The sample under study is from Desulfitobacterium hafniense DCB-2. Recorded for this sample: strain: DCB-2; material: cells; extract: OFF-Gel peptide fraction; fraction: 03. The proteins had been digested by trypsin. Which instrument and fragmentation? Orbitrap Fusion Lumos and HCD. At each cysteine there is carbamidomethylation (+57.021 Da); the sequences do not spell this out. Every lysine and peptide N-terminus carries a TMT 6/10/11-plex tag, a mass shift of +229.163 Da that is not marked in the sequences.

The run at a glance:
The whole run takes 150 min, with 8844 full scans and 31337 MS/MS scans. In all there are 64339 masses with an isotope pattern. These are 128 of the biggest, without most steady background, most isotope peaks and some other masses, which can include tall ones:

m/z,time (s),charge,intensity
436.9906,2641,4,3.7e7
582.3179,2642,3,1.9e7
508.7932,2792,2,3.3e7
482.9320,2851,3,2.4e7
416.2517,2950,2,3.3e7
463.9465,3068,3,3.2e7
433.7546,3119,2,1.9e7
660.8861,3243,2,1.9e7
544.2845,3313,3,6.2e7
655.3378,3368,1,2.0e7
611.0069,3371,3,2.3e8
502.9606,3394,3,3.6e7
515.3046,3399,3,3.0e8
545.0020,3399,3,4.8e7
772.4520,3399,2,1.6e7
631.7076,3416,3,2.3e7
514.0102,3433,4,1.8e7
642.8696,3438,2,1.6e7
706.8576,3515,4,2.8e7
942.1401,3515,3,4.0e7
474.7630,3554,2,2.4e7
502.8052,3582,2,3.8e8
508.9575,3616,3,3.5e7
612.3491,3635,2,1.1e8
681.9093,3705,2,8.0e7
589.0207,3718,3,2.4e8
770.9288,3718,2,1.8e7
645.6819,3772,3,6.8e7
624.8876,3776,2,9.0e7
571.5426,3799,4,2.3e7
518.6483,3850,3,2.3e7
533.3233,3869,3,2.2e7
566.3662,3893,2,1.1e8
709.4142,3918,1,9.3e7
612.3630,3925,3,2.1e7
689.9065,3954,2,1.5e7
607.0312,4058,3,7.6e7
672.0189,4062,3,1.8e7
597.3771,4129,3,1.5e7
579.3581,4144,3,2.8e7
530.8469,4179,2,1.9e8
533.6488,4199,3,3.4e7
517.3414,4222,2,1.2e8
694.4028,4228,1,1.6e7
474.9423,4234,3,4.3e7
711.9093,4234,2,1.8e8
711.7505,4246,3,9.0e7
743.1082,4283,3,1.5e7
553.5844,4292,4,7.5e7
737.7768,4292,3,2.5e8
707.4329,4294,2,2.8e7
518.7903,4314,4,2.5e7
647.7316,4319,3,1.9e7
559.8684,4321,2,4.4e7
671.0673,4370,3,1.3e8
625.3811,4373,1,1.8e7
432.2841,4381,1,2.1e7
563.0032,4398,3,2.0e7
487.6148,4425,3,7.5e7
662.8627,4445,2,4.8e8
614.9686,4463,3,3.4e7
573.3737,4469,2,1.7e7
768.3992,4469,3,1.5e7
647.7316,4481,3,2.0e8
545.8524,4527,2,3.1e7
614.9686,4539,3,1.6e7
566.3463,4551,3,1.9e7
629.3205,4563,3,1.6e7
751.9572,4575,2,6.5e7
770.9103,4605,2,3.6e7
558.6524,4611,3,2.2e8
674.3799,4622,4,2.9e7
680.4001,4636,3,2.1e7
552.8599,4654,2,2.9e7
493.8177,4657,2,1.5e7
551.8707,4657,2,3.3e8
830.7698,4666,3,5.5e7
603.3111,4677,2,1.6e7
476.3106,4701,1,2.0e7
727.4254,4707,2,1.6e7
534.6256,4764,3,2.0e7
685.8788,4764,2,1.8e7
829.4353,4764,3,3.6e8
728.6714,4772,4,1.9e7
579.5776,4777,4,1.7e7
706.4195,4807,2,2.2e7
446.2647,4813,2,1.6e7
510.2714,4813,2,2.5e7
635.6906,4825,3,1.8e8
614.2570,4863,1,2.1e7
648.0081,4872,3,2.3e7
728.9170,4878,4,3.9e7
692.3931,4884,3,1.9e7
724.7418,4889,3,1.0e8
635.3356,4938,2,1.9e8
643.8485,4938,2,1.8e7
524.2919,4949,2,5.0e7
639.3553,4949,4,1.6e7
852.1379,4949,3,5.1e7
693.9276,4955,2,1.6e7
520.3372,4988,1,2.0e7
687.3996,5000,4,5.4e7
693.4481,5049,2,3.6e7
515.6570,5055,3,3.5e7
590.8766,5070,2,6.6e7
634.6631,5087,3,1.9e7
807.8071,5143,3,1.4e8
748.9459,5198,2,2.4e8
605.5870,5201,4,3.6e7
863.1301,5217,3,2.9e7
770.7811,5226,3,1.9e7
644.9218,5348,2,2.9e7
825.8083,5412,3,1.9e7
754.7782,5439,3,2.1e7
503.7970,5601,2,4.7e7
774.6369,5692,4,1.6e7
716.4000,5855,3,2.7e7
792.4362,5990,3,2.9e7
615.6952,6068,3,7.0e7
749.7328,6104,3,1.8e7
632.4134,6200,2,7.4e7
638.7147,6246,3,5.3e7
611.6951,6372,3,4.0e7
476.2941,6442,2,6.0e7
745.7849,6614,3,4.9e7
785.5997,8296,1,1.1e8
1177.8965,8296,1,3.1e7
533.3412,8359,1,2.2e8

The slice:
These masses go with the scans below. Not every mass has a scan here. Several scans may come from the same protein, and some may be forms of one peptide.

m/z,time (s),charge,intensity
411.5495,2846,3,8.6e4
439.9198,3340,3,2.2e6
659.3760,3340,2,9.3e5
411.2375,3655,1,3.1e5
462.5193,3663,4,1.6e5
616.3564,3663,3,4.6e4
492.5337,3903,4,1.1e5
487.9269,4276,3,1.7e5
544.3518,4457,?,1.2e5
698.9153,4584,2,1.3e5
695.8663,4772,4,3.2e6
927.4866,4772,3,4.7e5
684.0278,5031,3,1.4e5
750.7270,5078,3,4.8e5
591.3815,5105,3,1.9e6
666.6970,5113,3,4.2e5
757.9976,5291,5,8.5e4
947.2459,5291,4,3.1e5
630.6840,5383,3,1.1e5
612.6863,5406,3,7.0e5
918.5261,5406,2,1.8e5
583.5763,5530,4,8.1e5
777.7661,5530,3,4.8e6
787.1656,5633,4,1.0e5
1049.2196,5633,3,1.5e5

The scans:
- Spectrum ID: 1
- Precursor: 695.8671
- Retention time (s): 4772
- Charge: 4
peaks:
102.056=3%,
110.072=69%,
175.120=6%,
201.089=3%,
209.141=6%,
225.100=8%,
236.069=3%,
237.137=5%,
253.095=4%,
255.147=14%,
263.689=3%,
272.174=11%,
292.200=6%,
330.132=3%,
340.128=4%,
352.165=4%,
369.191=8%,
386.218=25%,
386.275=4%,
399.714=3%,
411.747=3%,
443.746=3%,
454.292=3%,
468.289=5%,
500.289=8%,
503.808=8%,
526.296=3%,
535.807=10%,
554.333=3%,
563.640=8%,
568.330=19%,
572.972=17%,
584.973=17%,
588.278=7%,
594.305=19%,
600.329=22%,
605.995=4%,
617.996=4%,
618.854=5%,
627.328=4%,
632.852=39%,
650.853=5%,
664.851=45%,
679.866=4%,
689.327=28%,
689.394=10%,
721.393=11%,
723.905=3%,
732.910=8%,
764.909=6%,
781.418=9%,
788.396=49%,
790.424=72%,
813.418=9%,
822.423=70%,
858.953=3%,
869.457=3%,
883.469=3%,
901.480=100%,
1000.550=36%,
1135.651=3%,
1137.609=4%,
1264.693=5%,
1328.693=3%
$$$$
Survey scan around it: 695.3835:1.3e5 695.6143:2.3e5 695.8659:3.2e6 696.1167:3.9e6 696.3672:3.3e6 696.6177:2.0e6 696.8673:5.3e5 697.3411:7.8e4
Peak labels: 175.12 -> y1+, 272.17 -> y2+, 386.22 -> y3+, 588.28 -> y5+, 689.33 -> y6+, 788.40 -> y7+, 901.48 -> y8+, 1000.55 -> y9+, 1137.61 -> y10+, 386.28 -> b1+, 443.75 -> b6++, 500.29 -> b7++, 535.81 -> b8++, 600.33 -> b9++, 1328.69 -> b10+, 664.85 -> b10++, 721.39 -> b11++, 764.91 -> b12++, 822.42 -> b13++, 594.31 -> b14+++, 627.33 -> b15+++, 255.15 -> y2-NH3+, 369.19 -> y3-NH3+, 883.47 -> y8-H2O+, 399.71 -> b5-NH3++, 1135.65 -> b9-CH4SO+, 1264.69 -> b10-CH4SO+, 813.42 -> b13-H2O++, 679.87 -> p-CH4SO++++, 201.09 -> internal-AE, 209.14 -> internal-HV-CO, 225.10 -> internal-DH-CO, 237.14 -> internal-HV, 253.10 -> internal-DH, 330.13 -> internal-AEE, 340.13 -> internal-SDH, 352.17 -> internal-DHV, 102.06 -> immonium E, 110.07 -> immonium H
Top hit: RPQM(ox)GAIAEELSDHVIVTSDNPR, probability 99%

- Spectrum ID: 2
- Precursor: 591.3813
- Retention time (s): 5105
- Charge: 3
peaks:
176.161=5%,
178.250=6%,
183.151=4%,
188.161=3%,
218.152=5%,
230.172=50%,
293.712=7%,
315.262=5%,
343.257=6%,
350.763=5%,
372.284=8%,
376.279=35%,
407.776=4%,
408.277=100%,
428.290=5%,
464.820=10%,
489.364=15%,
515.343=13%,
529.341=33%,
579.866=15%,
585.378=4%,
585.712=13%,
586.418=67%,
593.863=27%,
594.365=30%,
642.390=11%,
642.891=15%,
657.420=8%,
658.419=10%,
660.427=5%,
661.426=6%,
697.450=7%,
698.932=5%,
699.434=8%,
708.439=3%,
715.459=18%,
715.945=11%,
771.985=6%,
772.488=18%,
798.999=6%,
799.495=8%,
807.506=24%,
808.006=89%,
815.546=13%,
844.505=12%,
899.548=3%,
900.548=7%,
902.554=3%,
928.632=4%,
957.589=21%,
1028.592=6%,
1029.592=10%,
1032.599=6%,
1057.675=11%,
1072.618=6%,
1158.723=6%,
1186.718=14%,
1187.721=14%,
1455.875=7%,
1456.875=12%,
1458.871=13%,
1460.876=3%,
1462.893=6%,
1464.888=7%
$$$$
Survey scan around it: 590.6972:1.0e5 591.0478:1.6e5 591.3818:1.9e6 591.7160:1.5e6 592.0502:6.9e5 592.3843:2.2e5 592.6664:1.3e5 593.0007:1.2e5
Peak labels: 376.28 -> y1+, 489.36 -> y2+, 586.42 -> y3+, 293.71 -> y3++, 715.46 -> y4+, 844.51 -> y5+, 957.59 -> y6+, 1072.62 -> y7+, 343.26 -> b1+, 350.76 -> b2++, 815.55 -> b3+, 408.28 -> b3++, 928.63 -> b4+, 464.82 -> b4++, 1057.68 -> b5+, 529.34 -> b5++, 1186.72 -> b6+, 593.86 -> b6++, 642.39 -> b7++, 698.93 -> b8++, 697.45 -> y4-H2O+, 315.26 -> a1+, 1158.72 -> a6+, 585.38 -> p-H2O+++, 585.71 -> p-NH3+++, 230.17 -> tag ion, 594.37 -> b6++ M+1, 642.89 -> b7++ M+1, 699.43 -> b8++ M+1, 1187.72 -> b6+ M+1
Top hit: LKDIEEPLK, probability 99%

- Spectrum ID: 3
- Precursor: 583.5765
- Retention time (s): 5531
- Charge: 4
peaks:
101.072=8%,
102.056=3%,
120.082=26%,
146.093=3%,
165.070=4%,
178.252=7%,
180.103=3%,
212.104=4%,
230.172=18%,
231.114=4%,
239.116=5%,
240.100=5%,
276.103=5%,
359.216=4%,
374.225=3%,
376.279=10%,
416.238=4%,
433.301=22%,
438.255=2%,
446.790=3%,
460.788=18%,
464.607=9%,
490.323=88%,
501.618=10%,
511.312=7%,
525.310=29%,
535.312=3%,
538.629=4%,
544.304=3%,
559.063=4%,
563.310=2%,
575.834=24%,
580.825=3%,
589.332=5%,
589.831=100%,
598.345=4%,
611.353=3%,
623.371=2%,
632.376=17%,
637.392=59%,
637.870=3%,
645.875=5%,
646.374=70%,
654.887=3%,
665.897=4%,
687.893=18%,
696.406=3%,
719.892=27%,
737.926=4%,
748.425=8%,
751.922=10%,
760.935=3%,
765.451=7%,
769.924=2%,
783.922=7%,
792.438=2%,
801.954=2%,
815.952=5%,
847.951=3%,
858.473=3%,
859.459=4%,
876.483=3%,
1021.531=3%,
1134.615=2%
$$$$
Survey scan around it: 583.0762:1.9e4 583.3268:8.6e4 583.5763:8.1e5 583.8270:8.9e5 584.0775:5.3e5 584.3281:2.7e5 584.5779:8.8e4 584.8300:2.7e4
Peak labels: 376.28 -> y1+, 433.30 -> y2+, 490.32 -> y3+, 637.39 -> y4+, 765.45 -> y5+, 359.22 -> b1+, 416.24 -> b2+, 563.31 -> b3+, 460.79 -> b4++, 525.31 -> b5++, 589.83 -> b6++, 646.37 -> b7++, 719.89 -> b8++, 783.92 -> b9++, 847.95 -> b10++, 748.43 -> y5-NH3+, 876.48 -> y6-NH3+, 580.83 -> b6-H2O++, 535.31 -> a3+, 276.10 -> internal-M(ox)Q, 101.07 -> immonium Q, 102.06 -> immonium E, 120.08 -> immonium F, 230.17 -> tag ion
Top hit: EGFKEELM(ox)QQFGGK, probability 99%

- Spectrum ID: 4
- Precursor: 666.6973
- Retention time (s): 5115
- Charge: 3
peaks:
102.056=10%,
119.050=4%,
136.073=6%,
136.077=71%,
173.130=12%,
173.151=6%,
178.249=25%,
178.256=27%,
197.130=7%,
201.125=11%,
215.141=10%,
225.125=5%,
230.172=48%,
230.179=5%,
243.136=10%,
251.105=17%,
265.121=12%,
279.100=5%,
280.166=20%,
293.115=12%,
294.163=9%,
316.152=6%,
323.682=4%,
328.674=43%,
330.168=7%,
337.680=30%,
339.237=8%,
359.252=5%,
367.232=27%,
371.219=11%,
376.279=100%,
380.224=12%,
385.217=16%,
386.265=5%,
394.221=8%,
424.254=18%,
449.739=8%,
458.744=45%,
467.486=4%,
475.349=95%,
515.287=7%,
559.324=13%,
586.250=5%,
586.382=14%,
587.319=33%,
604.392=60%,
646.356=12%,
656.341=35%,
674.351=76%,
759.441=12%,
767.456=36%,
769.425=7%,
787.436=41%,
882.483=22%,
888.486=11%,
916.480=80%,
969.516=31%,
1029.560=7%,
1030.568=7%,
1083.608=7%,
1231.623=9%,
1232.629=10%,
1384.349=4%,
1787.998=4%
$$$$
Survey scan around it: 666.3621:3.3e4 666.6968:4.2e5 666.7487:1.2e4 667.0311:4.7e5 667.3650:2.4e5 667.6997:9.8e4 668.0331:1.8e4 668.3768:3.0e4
Peak labels: 376.28 -> y1+, 475.35 -> y2+, 604.39 -> y3+, 767.46 -> y4+, 882.48 -> y5+, 969.52 -> y6+, 367.23 -> b1+, 424.25 -> b2+, 587.32 -> b3+, 294.16 -> b3++, 674.35 -> b4+, 337.68 -> b4++, 787.44 -> b5+, 394.22 -> b5++, 916.48 -> b6+, 458.74 -> b6++, 1029.56 -> b7+, 515.29 -> b7++, 1231.62 -> b9+, 359.25 -> y1-NH3+, 586.38 -> y3-H2O+, 656.34 -> b4-H2O+, 328.67 -> b4-H2O++, 769.43 -> b5-H2O+, 385.22 -> b5-H2O++, 449.74 -> b6-H2O++, 339.24 -> a1+, 559.32 -> a3+, 646.36 -> a4+, 759.44 -> a5+, 888.49 -> a6+, 173.13 -> internal-SL-CO, 201.13 -> internal-SL, 215.14 -> internal-LE-CO, 225.13 -> internal-LE-H2O, 243.14 -> internal-LE, 251.11 -> internal-YS, 265.12 -> internal-YE-CO, 279.10 -> internal-DY, 293.12 -> internal-YE, 316.15 -> internal-LSD, 330.17 -> internal-SLE, 102.06 -> immonium E, 136.08 -> immonium Y, 230.17 -> tag ion, 1030.57 -> b7+ M+1, 1232.63 -> b9+ M+1
Top hit: HGYSLELSDYEVK, probability 99%

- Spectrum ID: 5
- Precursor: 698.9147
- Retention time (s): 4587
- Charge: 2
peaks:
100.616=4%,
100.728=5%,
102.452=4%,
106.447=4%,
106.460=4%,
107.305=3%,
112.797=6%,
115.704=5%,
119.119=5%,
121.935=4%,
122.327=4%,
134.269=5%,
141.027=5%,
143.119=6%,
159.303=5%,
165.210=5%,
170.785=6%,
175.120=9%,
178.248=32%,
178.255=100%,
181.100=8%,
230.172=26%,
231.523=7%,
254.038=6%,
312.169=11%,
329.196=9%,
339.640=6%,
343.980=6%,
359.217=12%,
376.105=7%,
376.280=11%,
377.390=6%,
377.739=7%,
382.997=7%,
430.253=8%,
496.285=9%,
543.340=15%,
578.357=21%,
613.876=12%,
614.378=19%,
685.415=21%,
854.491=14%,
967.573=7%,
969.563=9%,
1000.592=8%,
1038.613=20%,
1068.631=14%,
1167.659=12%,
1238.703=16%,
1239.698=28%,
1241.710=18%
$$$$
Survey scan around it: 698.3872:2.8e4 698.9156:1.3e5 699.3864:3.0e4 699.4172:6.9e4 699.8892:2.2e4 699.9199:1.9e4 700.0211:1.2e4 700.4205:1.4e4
Peak labels: 175.12 -> y1+, 329.20 -> y3+, 854.49 -> y9+, 967.57 -> y10+, 1038.61 -> y11+, 359.22 -> b1+, 430.25 -> b2+, 543.34 -> b3+, 614.38 -> b4+, 685.42 -> b5+, 969.56 -> b8+, 1068.63 -> b9+, 312.17 -> y3-NH3+, 230.17 -> tag ion
Top hit: EALAAVQGVPGR, probability 99%

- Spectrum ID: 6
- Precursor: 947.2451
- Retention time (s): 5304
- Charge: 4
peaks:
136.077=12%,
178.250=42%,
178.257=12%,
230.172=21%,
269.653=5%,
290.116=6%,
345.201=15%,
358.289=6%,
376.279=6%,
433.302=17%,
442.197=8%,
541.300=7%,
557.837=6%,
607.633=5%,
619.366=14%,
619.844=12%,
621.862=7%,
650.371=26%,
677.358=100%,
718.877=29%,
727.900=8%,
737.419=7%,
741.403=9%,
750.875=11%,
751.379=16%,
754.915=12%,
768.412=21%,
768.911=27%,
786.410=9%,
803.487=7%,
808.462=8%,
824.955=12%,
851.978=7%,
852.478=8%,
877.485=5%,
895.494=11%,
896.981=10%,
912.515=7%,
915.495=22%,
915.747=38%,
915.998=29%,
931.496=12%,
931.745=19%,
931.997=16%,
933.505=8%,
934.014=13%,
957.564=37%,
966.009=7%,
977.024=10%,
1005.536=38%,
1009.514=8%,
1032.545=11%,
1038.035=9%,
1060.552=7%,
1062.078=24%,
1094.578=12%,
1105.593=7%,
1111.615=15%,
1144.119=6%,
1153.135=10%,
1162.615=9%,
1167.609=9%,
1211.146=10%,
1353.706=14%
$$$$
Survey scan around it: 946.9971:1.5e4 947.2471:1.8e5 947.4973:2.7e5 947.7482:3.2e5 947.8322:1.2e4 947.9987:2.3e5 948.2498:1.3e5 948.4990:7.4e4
Peak labels: 376.28 -> y1+, 433.30 -> y2+, 619.37 -> y4+, 803.49 -> y6+, 957.56 -> y8+, 621.86 -> y10++, 345.20 -> b1+, 912.52 -> b7+, 619.84 -> b10++, 1353.71 -> b11+, 677.36 -> b11++, 750.88 -> b12++, 541.30 -> b3-NH3+, 737.42 -> b5-NH3+, 808.46 -> b6-NH3+, 895.49 -> b7-NH3+, 442.20 -> internal-PTQD, 136.08 -> immonium Y, 230.17 -> tag ion, 751.38 -> b12++ M+1
Top hit: DGRPVASPTQDM(ox)VLGSYYLTM(ox)ERPGALGEGK, probability 90%

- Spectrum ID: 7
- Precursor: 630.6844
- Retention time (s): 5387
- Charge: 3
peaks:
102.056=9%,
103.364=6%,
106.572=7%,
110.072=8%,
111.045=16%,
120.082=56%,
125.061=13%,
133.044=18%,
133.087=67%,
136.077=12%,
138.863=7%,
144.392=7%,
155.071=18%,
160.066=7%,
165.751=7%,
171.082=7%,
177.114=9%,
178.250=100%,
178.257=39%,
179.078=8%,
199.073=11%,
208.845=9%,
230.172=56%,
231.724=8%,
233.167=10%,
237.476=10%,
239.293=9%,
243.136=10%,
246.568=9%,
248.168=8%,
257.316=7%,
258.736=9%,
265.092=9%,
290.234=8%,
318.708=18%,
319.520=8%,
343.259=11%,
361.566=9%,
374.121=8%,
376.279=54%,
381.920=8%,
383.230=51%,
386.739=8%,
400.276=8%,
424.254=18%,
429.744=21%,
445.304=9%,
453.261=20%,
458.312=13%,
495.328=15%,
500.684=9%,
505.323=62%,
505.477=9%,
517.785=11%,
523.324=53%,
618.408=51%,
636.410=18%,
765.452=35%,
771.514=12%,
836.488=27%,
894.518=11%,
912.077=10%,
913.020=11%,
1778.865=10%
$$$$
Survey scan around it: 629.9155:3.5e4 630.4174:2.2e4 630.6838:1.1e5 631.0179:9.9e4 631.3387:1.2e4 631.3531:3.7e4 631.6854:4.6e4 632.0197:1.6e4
Peak labels: 376.28 -> y1+, 505.32 -> y2+, 618.41 -> y3+, 894.52 -> y5+, 424.25 -> b2+, 523.32 -> b3+, 636.41 -> b4+, 318.71 -> b4++, 765.45 -> b5+, 383.23 -> b5++, 836.49 -> b6+, 495.33 -> a3+, 102.06 -> immonium E, 110.07 -> immonium H, 120.08 -> immonium F, 133.04 -> immonium C(cam), 230.17 -> tag ion
Top hit: HGVLEACEFLEK, probability 99%

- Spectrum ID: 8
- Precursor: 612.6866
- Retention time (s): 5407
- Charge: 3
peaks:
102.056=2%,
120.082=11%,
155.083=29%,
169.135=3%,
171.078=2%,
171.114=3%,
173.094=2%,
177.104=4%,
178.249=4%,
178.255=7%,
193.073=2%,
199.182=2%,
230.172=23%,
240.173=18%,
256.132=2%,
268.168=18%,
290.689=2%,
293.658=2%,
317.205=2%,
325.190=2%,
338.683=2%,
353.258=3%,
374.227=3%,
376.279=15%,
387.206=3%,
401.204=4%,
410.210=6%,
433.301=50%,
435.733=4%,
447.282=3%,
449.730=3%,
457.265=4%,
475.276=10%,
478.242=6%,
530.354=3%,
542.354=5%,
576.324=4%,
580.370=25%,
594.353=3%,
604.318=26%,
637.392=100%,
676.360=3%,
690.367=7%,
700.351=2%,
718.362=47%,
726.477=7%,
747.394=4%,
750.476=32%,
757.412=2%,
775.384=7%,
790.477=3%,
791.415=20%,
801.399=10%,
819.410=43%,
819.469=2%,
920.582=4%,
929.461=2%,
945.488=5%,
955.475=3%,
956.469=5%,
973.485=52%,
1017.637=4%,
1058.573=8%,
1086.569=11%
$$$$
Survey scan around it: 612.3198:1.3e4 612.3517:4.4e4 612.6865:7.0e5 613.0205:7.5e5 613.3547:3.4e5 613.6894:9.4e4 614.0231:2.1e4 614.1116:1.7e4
Peak labels: 376.28 -> y1+, 433.30 -> y2+, 580.37 -> y3+, 290.69 -> y3++, 637.39 -> y4+, 750.48 -> y5+, 920.58 -> y7+, 1017.64 -> y8+, 317.21 -> b1+, 374.23 -> b2+, 475.28 -> b3+, 604.32 -> b4+, 718.36 -> b5+, 819.41 -> b6+, 973.49 -> b8+, 1086.57 -> b9+, 457.27 -> b3-H2O+, 700.35 -> b5-H2O+, 801.40 -> b6-H2O+, 955.48 -> b8-H2O+, 956.47 -> b8-NH3+, 447.28 -> a3+, 576.32 -> a4+, 690.37 -> a5+, 791.42 -> a6+, 945.49 -> a8+, 1058.57 -> a9+, 155.08 -> internal-PG, 171.11 -> internal-GI, 256.13 -> internal-TPG, 268.17 -> internal-PGI, 102.06 -> immonium E, 120.08 -> immonium F, 230.17 -> tag ion
Top hit: SGTENTPGIIGFGK, probability 99%

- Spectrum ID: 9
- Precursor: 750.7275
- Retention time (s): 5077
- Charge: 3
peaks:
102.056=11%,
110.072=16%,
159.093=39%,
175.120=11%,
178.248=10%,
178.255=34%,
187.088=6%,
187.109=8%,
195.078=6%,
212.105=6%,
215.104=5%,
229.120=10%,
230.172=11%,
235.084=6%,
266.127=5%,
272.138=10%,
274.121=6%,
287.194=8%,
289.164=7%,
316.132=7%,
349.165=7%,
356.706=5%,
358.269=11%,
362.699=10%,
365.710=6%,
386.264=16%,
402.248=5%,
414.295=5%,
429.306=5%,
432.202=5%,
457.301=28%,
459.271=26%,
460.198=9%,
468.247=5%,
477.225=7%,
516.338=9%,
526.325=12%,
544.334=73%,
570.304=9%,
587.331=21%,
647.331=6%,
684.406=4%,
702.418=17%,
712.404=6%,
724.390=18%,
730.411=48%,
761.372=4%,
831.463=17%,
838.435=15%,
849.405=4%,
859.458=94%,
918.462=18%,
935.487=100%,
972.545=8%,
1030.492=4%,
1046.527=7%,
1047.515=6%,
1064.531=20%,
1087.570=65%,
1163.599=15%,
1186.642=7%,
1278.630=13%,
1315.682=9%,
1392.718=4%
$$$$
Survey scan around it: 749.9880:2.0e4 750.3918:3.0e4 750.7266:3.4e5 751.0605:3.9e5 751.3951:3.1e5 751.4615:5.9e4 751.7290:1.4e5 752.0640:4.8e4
Peak labels: 175.12 -> y1+, 289.16 -> y2+, 402.25 -> y3+, 459.27 -> y4+, 587.33 -> y5+, 724.39 -> y6+, 362.70 -> y6++, 838.44 -> y7+, 935.49 -> y8+, 468.25 -> y8++, 1064.53 -> y9+, 1163.60 -> y10+, 1278.63 -> y11+, 287.19 -> b1+, 386.26 -> b2+, 457.30 -> b3+, 544.33 -> b4+, 730.41 -> b5+, 859.46 -> b6+, 972.55 -> b7+, 1087.57 -> b8+, 1186.64 -> b9+, 1315.68 -> b10+, 272.14 -> y2-NH3+, 570.30 -> y5-NH3+, 918.46 -> y8-NH3+, 1046.53 -> y9-H2O+, 1047.52 -> y9-NH3+, 526.33 -> b4-H2O+, 712.40 -> b5-H2O+, 358.27 -> a2+, 429.31 -> a3+, 516.34 -> a4+, 702.42 -> a5+, 831.46 -> a6+, 187.11 -> internal-DV-CO, 212.11 -> internal-PN, 215.10 -> internal-DV, 229.12 -> internal-ID, 266.13 -> internal-HQ, 274.12 -> internal-SW, 316.13 -> internal-WE, 349.17 -> internal-PNH, 477.23 -> internal-PNHQ, 647.33 -> internal-PNHQGI, 102.06 -> immonium E, 110.07 -> immonium H, 159.09 -> immonium W, 230.17 -> tag ion
Top hit: GVASWEIDVEPNHQGINR, probability 99%

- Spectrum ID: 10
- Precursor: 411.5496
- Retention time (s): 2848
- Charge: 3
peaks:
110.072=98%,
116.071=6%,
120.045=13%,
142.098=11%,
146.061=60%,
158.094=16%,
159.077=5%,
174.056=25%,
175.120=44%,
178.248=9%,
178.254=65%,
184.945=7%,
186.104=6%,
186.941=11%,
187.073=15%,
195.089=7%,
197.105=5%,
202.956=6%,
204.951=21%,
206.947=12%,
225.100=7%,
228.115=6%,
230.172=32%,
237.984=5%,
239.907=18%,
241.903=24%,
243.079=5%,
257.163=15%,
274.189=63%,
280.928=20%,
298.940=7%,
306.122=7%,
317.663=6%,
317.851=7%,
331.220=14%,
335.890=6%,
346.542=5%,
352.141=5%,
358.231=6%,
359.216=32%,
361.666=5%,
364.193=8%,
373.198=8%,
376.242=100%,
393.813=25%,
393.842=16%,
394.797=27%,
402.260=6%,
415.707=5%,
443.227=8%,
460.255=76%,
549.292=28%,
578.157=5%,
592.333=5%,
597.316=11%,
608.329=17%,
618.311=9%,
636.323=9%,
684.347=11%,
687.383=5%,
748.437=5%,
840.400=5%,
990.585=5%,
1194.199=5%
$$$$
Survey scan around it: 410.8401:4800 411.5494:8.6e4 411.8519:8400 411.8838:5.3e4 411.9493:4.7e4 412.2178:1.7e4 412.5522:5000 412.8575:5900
Peak labels: 175.12 -> y1+, 274.19 -> y2+, 460.26 -> y4+, 597.32 -> y5+, 684.35 -> y6+, 359.22 -> b1+, 549.29 -> b2+, 636.32 -> b3+, 415.71 -> b5++, 158.09 -> y1-NH3+, 257.16 -> y2-NH3+, 443.23 -> y4-NH3+, 618.31 -> b3-H2O+, 331.22 -> a1+, 608.33 -> a3+, 159.08 -> internal-GE-CO, 187.07 -> internal-GE, 195.09 -> internal-HG, 197.11 -> internal-SH-CO, 225.10 -> internal-SH, 110.07 -> immonium H, 230.17 -> tag ion
Top hit: EW(kyn)SHGEVR, probability 90%

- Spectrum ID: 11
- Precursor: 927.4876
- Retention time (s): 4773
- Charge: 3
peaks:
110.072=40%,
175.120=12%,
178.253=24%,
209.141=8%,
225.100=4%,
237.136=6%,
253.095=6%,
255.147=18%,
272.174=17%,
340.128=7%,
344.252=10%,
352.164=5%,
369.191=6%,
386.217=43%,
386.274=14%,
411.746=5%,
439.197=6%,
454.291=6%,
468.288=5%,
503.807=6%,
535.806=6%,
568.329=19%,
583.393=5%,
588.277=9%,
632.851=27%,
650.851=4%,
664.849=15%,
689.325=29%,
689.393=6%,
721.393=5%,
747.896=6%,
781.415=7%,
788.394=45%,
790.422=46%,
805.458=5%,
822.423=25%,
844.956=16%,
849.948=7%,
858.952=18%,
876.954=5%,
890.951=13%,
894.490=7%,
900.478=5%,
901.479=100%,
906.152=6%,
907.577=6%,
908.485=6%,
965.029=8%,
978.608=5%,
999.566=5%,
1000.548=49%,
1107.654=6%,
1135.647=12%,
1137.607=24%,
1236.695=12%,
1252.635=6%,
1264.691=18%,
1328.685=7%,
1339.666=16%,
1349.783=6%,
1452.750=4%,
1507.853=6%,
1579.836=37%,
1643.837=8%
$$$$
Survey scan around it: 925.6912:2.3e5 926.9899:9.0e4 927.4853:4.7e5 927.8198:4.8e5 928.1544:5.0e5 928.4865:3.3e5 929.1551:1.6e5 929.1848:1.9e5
Same neutral mass as scan 1, at another charge and at about the same time. The peaks in common include that scan's y2+, y3+, y5+, y6+, y7+, y8+, y9+ and y10+.
Peak labels: 175.12 -> y1+, 272.17 -> y2+, 386.22 -> y3+, 588.28 -> y5+, 689.33 -> y6+, 788.39 -> y7+, 901.48 -> y8+, 1000.55 -> y9+, 1137.61 -> y10+, 1252.64 -> y11+, 1339.67 -> y12+, 1452.75 -> y13+, 386.27 -> b1+, 999.57 -> b7+, 535.81 -> b8++, 1328.69 -> b10+, 664.85 -> b10++, 721.39 -> b11++, 1643.84 -> b13+, 822.42 -> b13++, 890.95 -> b14++, 255.15 -> y2-NH3+, 369.19 -> y3-NH3+, 1135.65 -> b9-CH4SO+, 1264.69 -> b10-CH4SO+, 1579.84 -> b13-CH4SO+, 583.39 -> a3+, 906.15 -> p-CH4SO+++, 209.14 -> internal-HV-CO, 225.10 -> internal-DH-CO, 237.14 -> internal-HV, 253.10 -> internal-DH, 340.13 -> internal-SDH, 352.16 -> internal-DHV, 439.20 -> internal-SDHV, 110.07 -> immonium H
Top hit: RPQM(ox)GAIAEELSDHVIVTSDNPR, probability 99%

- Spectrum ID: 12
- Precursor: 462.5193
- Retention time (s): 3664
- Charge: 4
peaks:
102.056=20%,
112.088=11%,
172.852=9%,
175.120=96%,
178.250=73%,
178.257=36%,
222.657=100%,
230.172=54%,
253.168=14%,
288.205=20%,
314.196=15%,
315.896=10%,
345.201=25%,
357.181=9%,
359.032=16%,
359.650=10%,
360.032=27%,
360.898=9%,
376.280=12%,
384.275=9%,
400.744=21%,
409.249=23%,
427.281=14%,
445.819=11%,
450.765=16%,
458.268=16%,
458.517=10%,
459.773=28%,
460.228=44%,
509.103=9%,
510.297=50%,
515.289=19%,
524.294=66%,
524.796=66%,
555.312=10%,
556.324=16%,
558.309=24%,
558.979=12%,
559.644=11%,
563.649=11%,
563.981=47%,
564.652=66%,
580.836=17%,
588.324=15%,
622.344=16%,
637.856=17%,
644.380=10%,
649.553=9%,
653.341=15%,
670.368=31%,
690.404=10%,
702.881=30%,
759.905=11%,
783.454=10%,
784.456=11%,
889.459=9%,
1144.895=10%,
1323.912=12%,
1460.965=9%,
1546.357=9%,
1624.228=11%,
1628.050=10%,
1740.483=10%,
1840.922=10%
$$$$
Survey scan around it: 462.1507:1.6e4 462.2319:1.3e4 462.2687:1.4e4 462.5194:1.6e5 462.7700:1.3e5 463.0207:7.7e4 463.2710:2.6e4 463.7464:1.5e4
Peak labels: 175.12 -> y1+, 222.66 -> y3++, 400.74 -> y6++, 345.20 -> b1+, 460.23 -> b2+, 409.25 -> b3++, 459.77 -> b4++, 524.29 -> b5++, 580.84 -> b6++, 637.86 -> b7++, 314.20 -> y2-NH3+, 427.28 -> y3-NH3+, 556.32 -> y4-NH3+, 670.37 -> y5-NH3+, 783.45 -> y6-NH3+, 450.77 -> b4-H2O++, 515.29 -> b5-H2O++, 357.18 -> internal-EIN, 102.06 -> immonium E, 112.09 -> immonium R-NH3, 230.17 -> tag ion, 524.80 -> b5++ M+1
Top hit: DDKTEINELRR, probability 99%

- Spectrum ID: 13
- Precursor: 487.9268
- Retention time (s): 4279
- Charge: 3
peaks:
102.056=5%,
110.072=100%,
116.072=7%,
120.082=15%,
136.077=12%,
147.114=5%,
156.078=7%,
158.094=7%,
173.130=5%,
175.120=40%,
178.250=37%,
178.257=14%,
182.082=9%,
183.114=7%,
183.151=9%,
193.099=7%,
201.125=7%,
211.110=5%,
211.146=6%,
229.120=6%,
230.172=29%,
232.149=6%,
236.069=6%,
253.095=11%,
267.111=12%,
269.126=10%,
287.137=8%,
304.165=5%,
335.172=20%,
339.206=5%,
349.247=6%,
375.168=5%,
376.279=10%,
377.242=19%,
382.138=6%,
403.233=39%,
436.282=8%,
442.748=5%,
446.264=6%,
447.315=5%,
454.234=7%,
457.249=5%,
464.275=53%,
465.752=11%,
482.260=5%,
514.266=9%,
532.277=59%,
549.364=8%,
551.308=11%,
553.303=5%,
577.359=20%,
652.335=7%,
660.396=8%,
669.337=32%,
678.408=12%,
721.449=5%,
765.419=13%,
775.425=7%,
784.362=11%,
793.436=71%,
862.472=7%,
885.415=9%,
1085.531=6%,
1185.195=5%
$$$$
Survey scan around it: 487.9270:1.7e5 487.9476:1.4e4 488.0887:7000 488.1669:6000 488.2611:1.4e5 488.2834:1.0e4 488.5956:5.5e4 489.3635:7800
Peak labels: 175.12 -> y1+, 304.17 -> y2+, 403.23 -> y3+, 532.28 -> y4+, 669.34 -> y5+, 335.17 -> y5++, 784.36 -> y6+, 885.42 -> y7+, 1085.53 -> y9+, 377.24 -> b1+, 464.28 -> b2+, 577.36 -> b3+, 678.41 -> b4+, 793.44 -> b5+, 465.75 -> b6++, 158.09 -> y1-NH3+, 287.14 -> y2-NH3+, 514.27 -> y4-H2O+, 446.26 -> b2-H2O+, 660.40 -> b4-H2O+, 775.43 -> b5-H2O+, 349.25 -> a1+, 436.28 -> a2+, 549.36 -> a3+, 173.13 -> internal-SL-CO, 183.11 -> internal-SL-H2O, 201.13 -> internal-SL, 211.11 -> internal-EV-H2O, 229.12 -> internal-EV, 253.10 -> internal-DH, 267.11 -> internal-HE, 382.14 -> internal-DHE, 102.06 -> immonium E, 110.07 -> immonium H, 120.08 -> immonium F, 230.17 -> tag ion
Top hit: FSLTDHEVER, probability 99%

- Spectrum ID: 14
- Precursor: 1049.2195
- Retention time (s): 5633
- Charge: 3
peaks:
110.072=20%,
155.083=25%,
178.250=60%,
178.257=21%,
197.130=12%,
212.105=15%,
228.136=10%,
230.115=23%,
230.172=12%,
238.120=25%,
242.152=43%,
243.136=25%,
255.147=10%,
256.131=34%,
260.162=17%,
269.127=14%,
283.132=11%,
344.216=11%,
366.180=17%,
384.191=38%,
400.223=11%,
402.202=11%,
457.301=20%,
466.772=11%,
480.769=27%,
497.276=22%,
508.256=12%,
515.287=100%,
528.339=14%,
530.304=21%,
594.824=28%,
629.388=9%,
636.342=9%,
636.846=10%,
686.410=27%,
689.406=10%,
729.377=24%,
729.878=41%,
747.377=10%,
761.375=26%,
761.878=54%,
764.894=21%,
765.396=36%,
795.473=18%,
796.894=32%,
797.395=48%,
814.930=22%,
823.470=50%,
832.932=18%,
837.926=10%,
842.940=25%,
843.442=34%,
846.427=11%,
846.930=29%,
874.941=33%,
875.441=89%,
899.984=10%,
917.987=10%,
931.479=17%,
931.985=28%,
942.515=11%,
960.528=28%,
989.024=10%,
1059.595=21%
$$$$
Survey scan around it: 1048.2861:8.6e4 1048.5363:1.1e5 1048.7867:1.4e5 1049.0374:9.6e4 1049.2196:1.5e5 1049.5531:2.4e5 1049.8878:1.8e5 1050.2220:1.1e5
Peak labels: 260.16 -> y2+, 515.29 -> y5+, 344.22 -> b1+, 457.30 -> b2+, 528.34 -> b3+, 629.39 -> b4+, 686.41 -> b5+, 823.47 -> b6+, 960.53 -> b7+, 480.77 -> b7++, 1059.60 -> b8+, 530.30 -> b8++, 594.82 -> b9++, 761.38 -> b12++, 796.89 -> b13++, 846.43 -> b14++, 874.94 -> b15++, 931.48 -> b16++, 242.15 -> y2-H2O+, 243.14 -> y2-NH3+, 400.22 -> y4-H2O+, 497.28 -> y5-H2O+, 942.52 -> b7-H2O+, 795.47 -> a6+, 155.08 -> internal-PG, 212.11 -> internal-TQ-H2O, 228.14 -> internal-AVG, 230.12 -> internal-TQ, 238.12 -> internal-PGT-H2O, 256.13 -> internal-PGT, 366.18 -> internal-HVE, 384.19 -> internal-PGTQ, 110.07 -> immonium H, 230.17 -> tag ion, 797.40 -> b13++ M+1, 931.99 -> b16++ M+1
Top hit: NLATGHHVEM(ox)GEAVGIIAAQSIGEPGTQL, probability 99%

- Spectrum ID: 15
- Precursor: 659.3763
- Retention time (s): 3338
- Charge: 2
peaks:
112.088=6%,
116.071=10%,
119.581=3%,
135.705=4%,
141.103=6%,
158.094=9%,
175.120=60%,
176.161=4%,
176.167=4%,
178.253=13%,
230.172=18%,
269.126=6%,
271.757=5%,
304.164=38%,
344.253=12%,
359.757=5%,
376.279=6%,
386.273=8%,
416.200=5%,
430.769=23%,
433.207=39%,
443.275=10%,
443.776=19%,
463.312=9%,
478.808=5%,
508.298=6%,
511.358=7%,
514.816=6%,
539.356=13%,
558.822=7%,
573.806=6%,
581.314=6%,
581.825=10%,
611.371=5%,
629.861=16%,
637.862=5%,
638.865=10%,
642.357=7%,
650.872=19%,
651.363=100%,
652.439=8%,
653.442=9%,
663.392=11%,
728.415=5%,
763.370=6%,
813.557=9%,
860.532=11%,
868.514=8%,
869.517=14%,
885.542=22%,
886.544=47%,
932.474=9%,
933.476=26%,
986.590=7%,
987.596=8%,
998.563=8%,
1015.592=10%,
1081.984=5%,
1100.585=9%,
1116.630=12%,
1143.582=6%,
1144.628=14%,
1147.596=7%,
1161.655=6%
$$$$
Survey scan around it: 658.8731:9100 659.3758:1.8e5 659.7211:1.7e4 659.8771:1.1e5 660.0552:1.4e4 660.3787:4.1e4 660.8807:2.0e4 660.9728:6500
Peak labels: 175.12 -> y1+, 304.16 -> y2+, 433.21 -> y3+, 932.47 -> y8+, 386.27 -> b1+, 885.54 -> b6+, 443.28 -> b6++, 158.09 -> y1-NH3+, 539.36 -> b3-NH3+, 652.44 -> b4-NH3+, 868.51 -> b6-NH3+, 112.09 -> immonium R-NH3, 230.17 -> tag ion
Top hit: RGLITDEER, probability 95%

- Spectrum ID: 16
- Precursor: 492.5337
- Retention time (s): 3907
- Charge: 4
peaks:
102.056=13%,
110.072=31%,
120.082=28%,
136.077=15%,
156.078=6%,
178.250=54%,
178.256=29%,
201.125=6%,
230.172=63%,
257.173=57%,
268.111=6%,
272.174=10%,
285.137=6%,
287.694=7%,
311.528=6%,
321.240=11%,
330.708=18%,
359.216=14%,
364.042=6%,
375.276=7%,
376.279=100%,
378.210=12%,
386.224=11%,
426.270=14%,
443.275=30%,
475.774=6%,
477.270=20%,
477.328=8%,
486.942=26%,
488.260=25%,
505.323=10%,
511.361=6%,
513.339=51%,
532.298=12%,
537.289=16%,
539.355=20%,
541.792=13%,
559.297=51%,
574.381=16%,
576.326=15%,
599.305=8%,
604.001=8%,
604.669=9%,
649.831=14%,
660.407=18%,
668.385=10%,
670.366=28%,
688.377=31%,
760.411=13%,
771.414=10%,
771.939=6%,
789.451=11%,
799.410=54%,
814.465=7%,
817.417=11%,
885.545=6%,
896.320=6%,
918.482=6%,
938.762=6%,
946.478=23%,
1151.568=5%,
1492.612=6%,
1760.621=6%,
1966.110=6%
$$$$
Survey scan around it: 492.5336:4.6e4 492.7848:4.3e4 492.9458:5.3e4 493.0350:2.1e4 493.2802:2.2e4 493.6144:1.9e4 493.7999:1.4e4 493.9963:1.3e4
Peak labels: 376.28 -> y1+, 505.32 -> y2+, 668.39 -> y3+, 477.27 -> y5++, 541.79 -> y6++, 599.31 -> y7++, 649.83 -> y8++, 885.55 -> b6+, 443.28 -> b6++, 426.27 -> b2-NH3+, 539.36 -> b3-NH3+, 102.06 -> immonium E, 136.08 -> immonium Y, 230.17 -> tag ion
Top hit: RGLITDEERYEK, probability 99%

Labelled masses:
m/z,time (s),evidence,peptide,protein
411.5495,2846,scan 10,EW(kyn)SHGEVR,rpoC
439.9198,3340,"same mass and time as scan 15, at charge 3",RGLITDEER,rpoC
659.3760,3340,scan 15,RGLITDEER,rpoC
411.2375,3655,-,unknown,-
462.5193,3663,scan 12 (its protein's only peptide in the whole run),DDKTEINELRR,Uncharacterized protein (B8FSK1) (rests on one peptide)
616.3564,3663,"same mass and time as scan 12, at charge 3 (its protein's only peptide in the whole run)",DDKTEINELRR,Uncharacterized protein (B8FSK1) (rests on one peptide)
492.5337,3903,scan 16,RGLITDEERYEK,rpoC
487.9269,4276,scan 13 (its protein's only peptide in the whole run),FSLTDHEVER,Peptidase M24 (B8FVE6) (rests on one peptide)
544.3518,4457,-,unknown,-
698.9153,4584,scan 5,EALAAVQGVPGR,murE
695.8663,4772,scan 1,RPQM(ox)GAIAEELSDHVIVTSDNPR,murE
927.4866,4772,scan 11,RPQM(ox)GAIAEELSDHVIVTSDNPR,murE
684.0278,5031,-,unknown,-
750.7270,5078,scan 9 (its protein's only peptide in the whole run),GVASWEIDVEPNHQGINR,SHOCT domain-containing protein (B8FYF3) (rests on one peptide)
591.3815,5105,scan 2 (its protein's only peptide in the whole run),LKDIEEPLK,Transcriptional regulator (B8FVQ5) (rests on one peptide)
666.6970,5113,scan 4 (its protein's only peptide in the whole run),HGYSLELSDYEVK,DUF362 domain-containing protein (B8FY96) (rests on one peptide)
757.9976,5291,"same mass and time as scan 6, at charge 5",DGRPVASPTQDM(ox)VLGSYYLTM(ox)ERPGALGEGK,rpoC
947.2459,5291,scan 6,DGRPVASPTQDM(ox)VLGSYYLTM(ox)ERPGALGEGK,rpoC
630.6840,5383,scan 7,HGVLEACEFLEK,iscS
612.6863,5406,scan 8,SGTENTPGIIGFGK,iscS
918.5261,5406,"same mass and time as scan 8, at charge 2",SGTENTPGIIGFGK,iscS
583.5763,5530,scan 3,EGFKEELM(ox)QQFGGK,Hemerythrin-like metal-binding protein (B8FST2)
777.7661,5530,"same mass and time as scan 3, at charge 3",EGFKEELM(ox)QQFGGK,Hemerythrin-like metal-binding protein (B8FST2)
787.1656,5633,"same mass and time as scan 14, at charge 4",NLATGHHVEM(ox)GEAVGIIAAQSIGEPGTQL,rpoC
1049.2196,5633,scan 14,NLATGHHVEM(ox)GEAVGIIAAQSIGEPGTQL,rpoC

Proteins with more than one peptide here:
- Scans 1, 5 and 11: 2 peptides of UDP-N-acetylmuramoyl-L-alanyl-D-glutamate--2,6-diaminopimelate ligase (murE, B8FT61). These scans cover residues 329-340 and 393-415 of its 495 residues.
- Scans 6, 10, 14, 15 and 16: 5 peptides of DNA-directed RNA polymerase subunit beta' (rpoC, Q250N9). These scans cover residues 28-35, 490-520, 651-662 and 867-895 of its 1161 residues.
- Scans 7 and 8: 2 peptides of Cysteine desulfurase IscS (iscS, B8FQR1). These scans cover residues 101-112 and 235-248 of its 400 residues.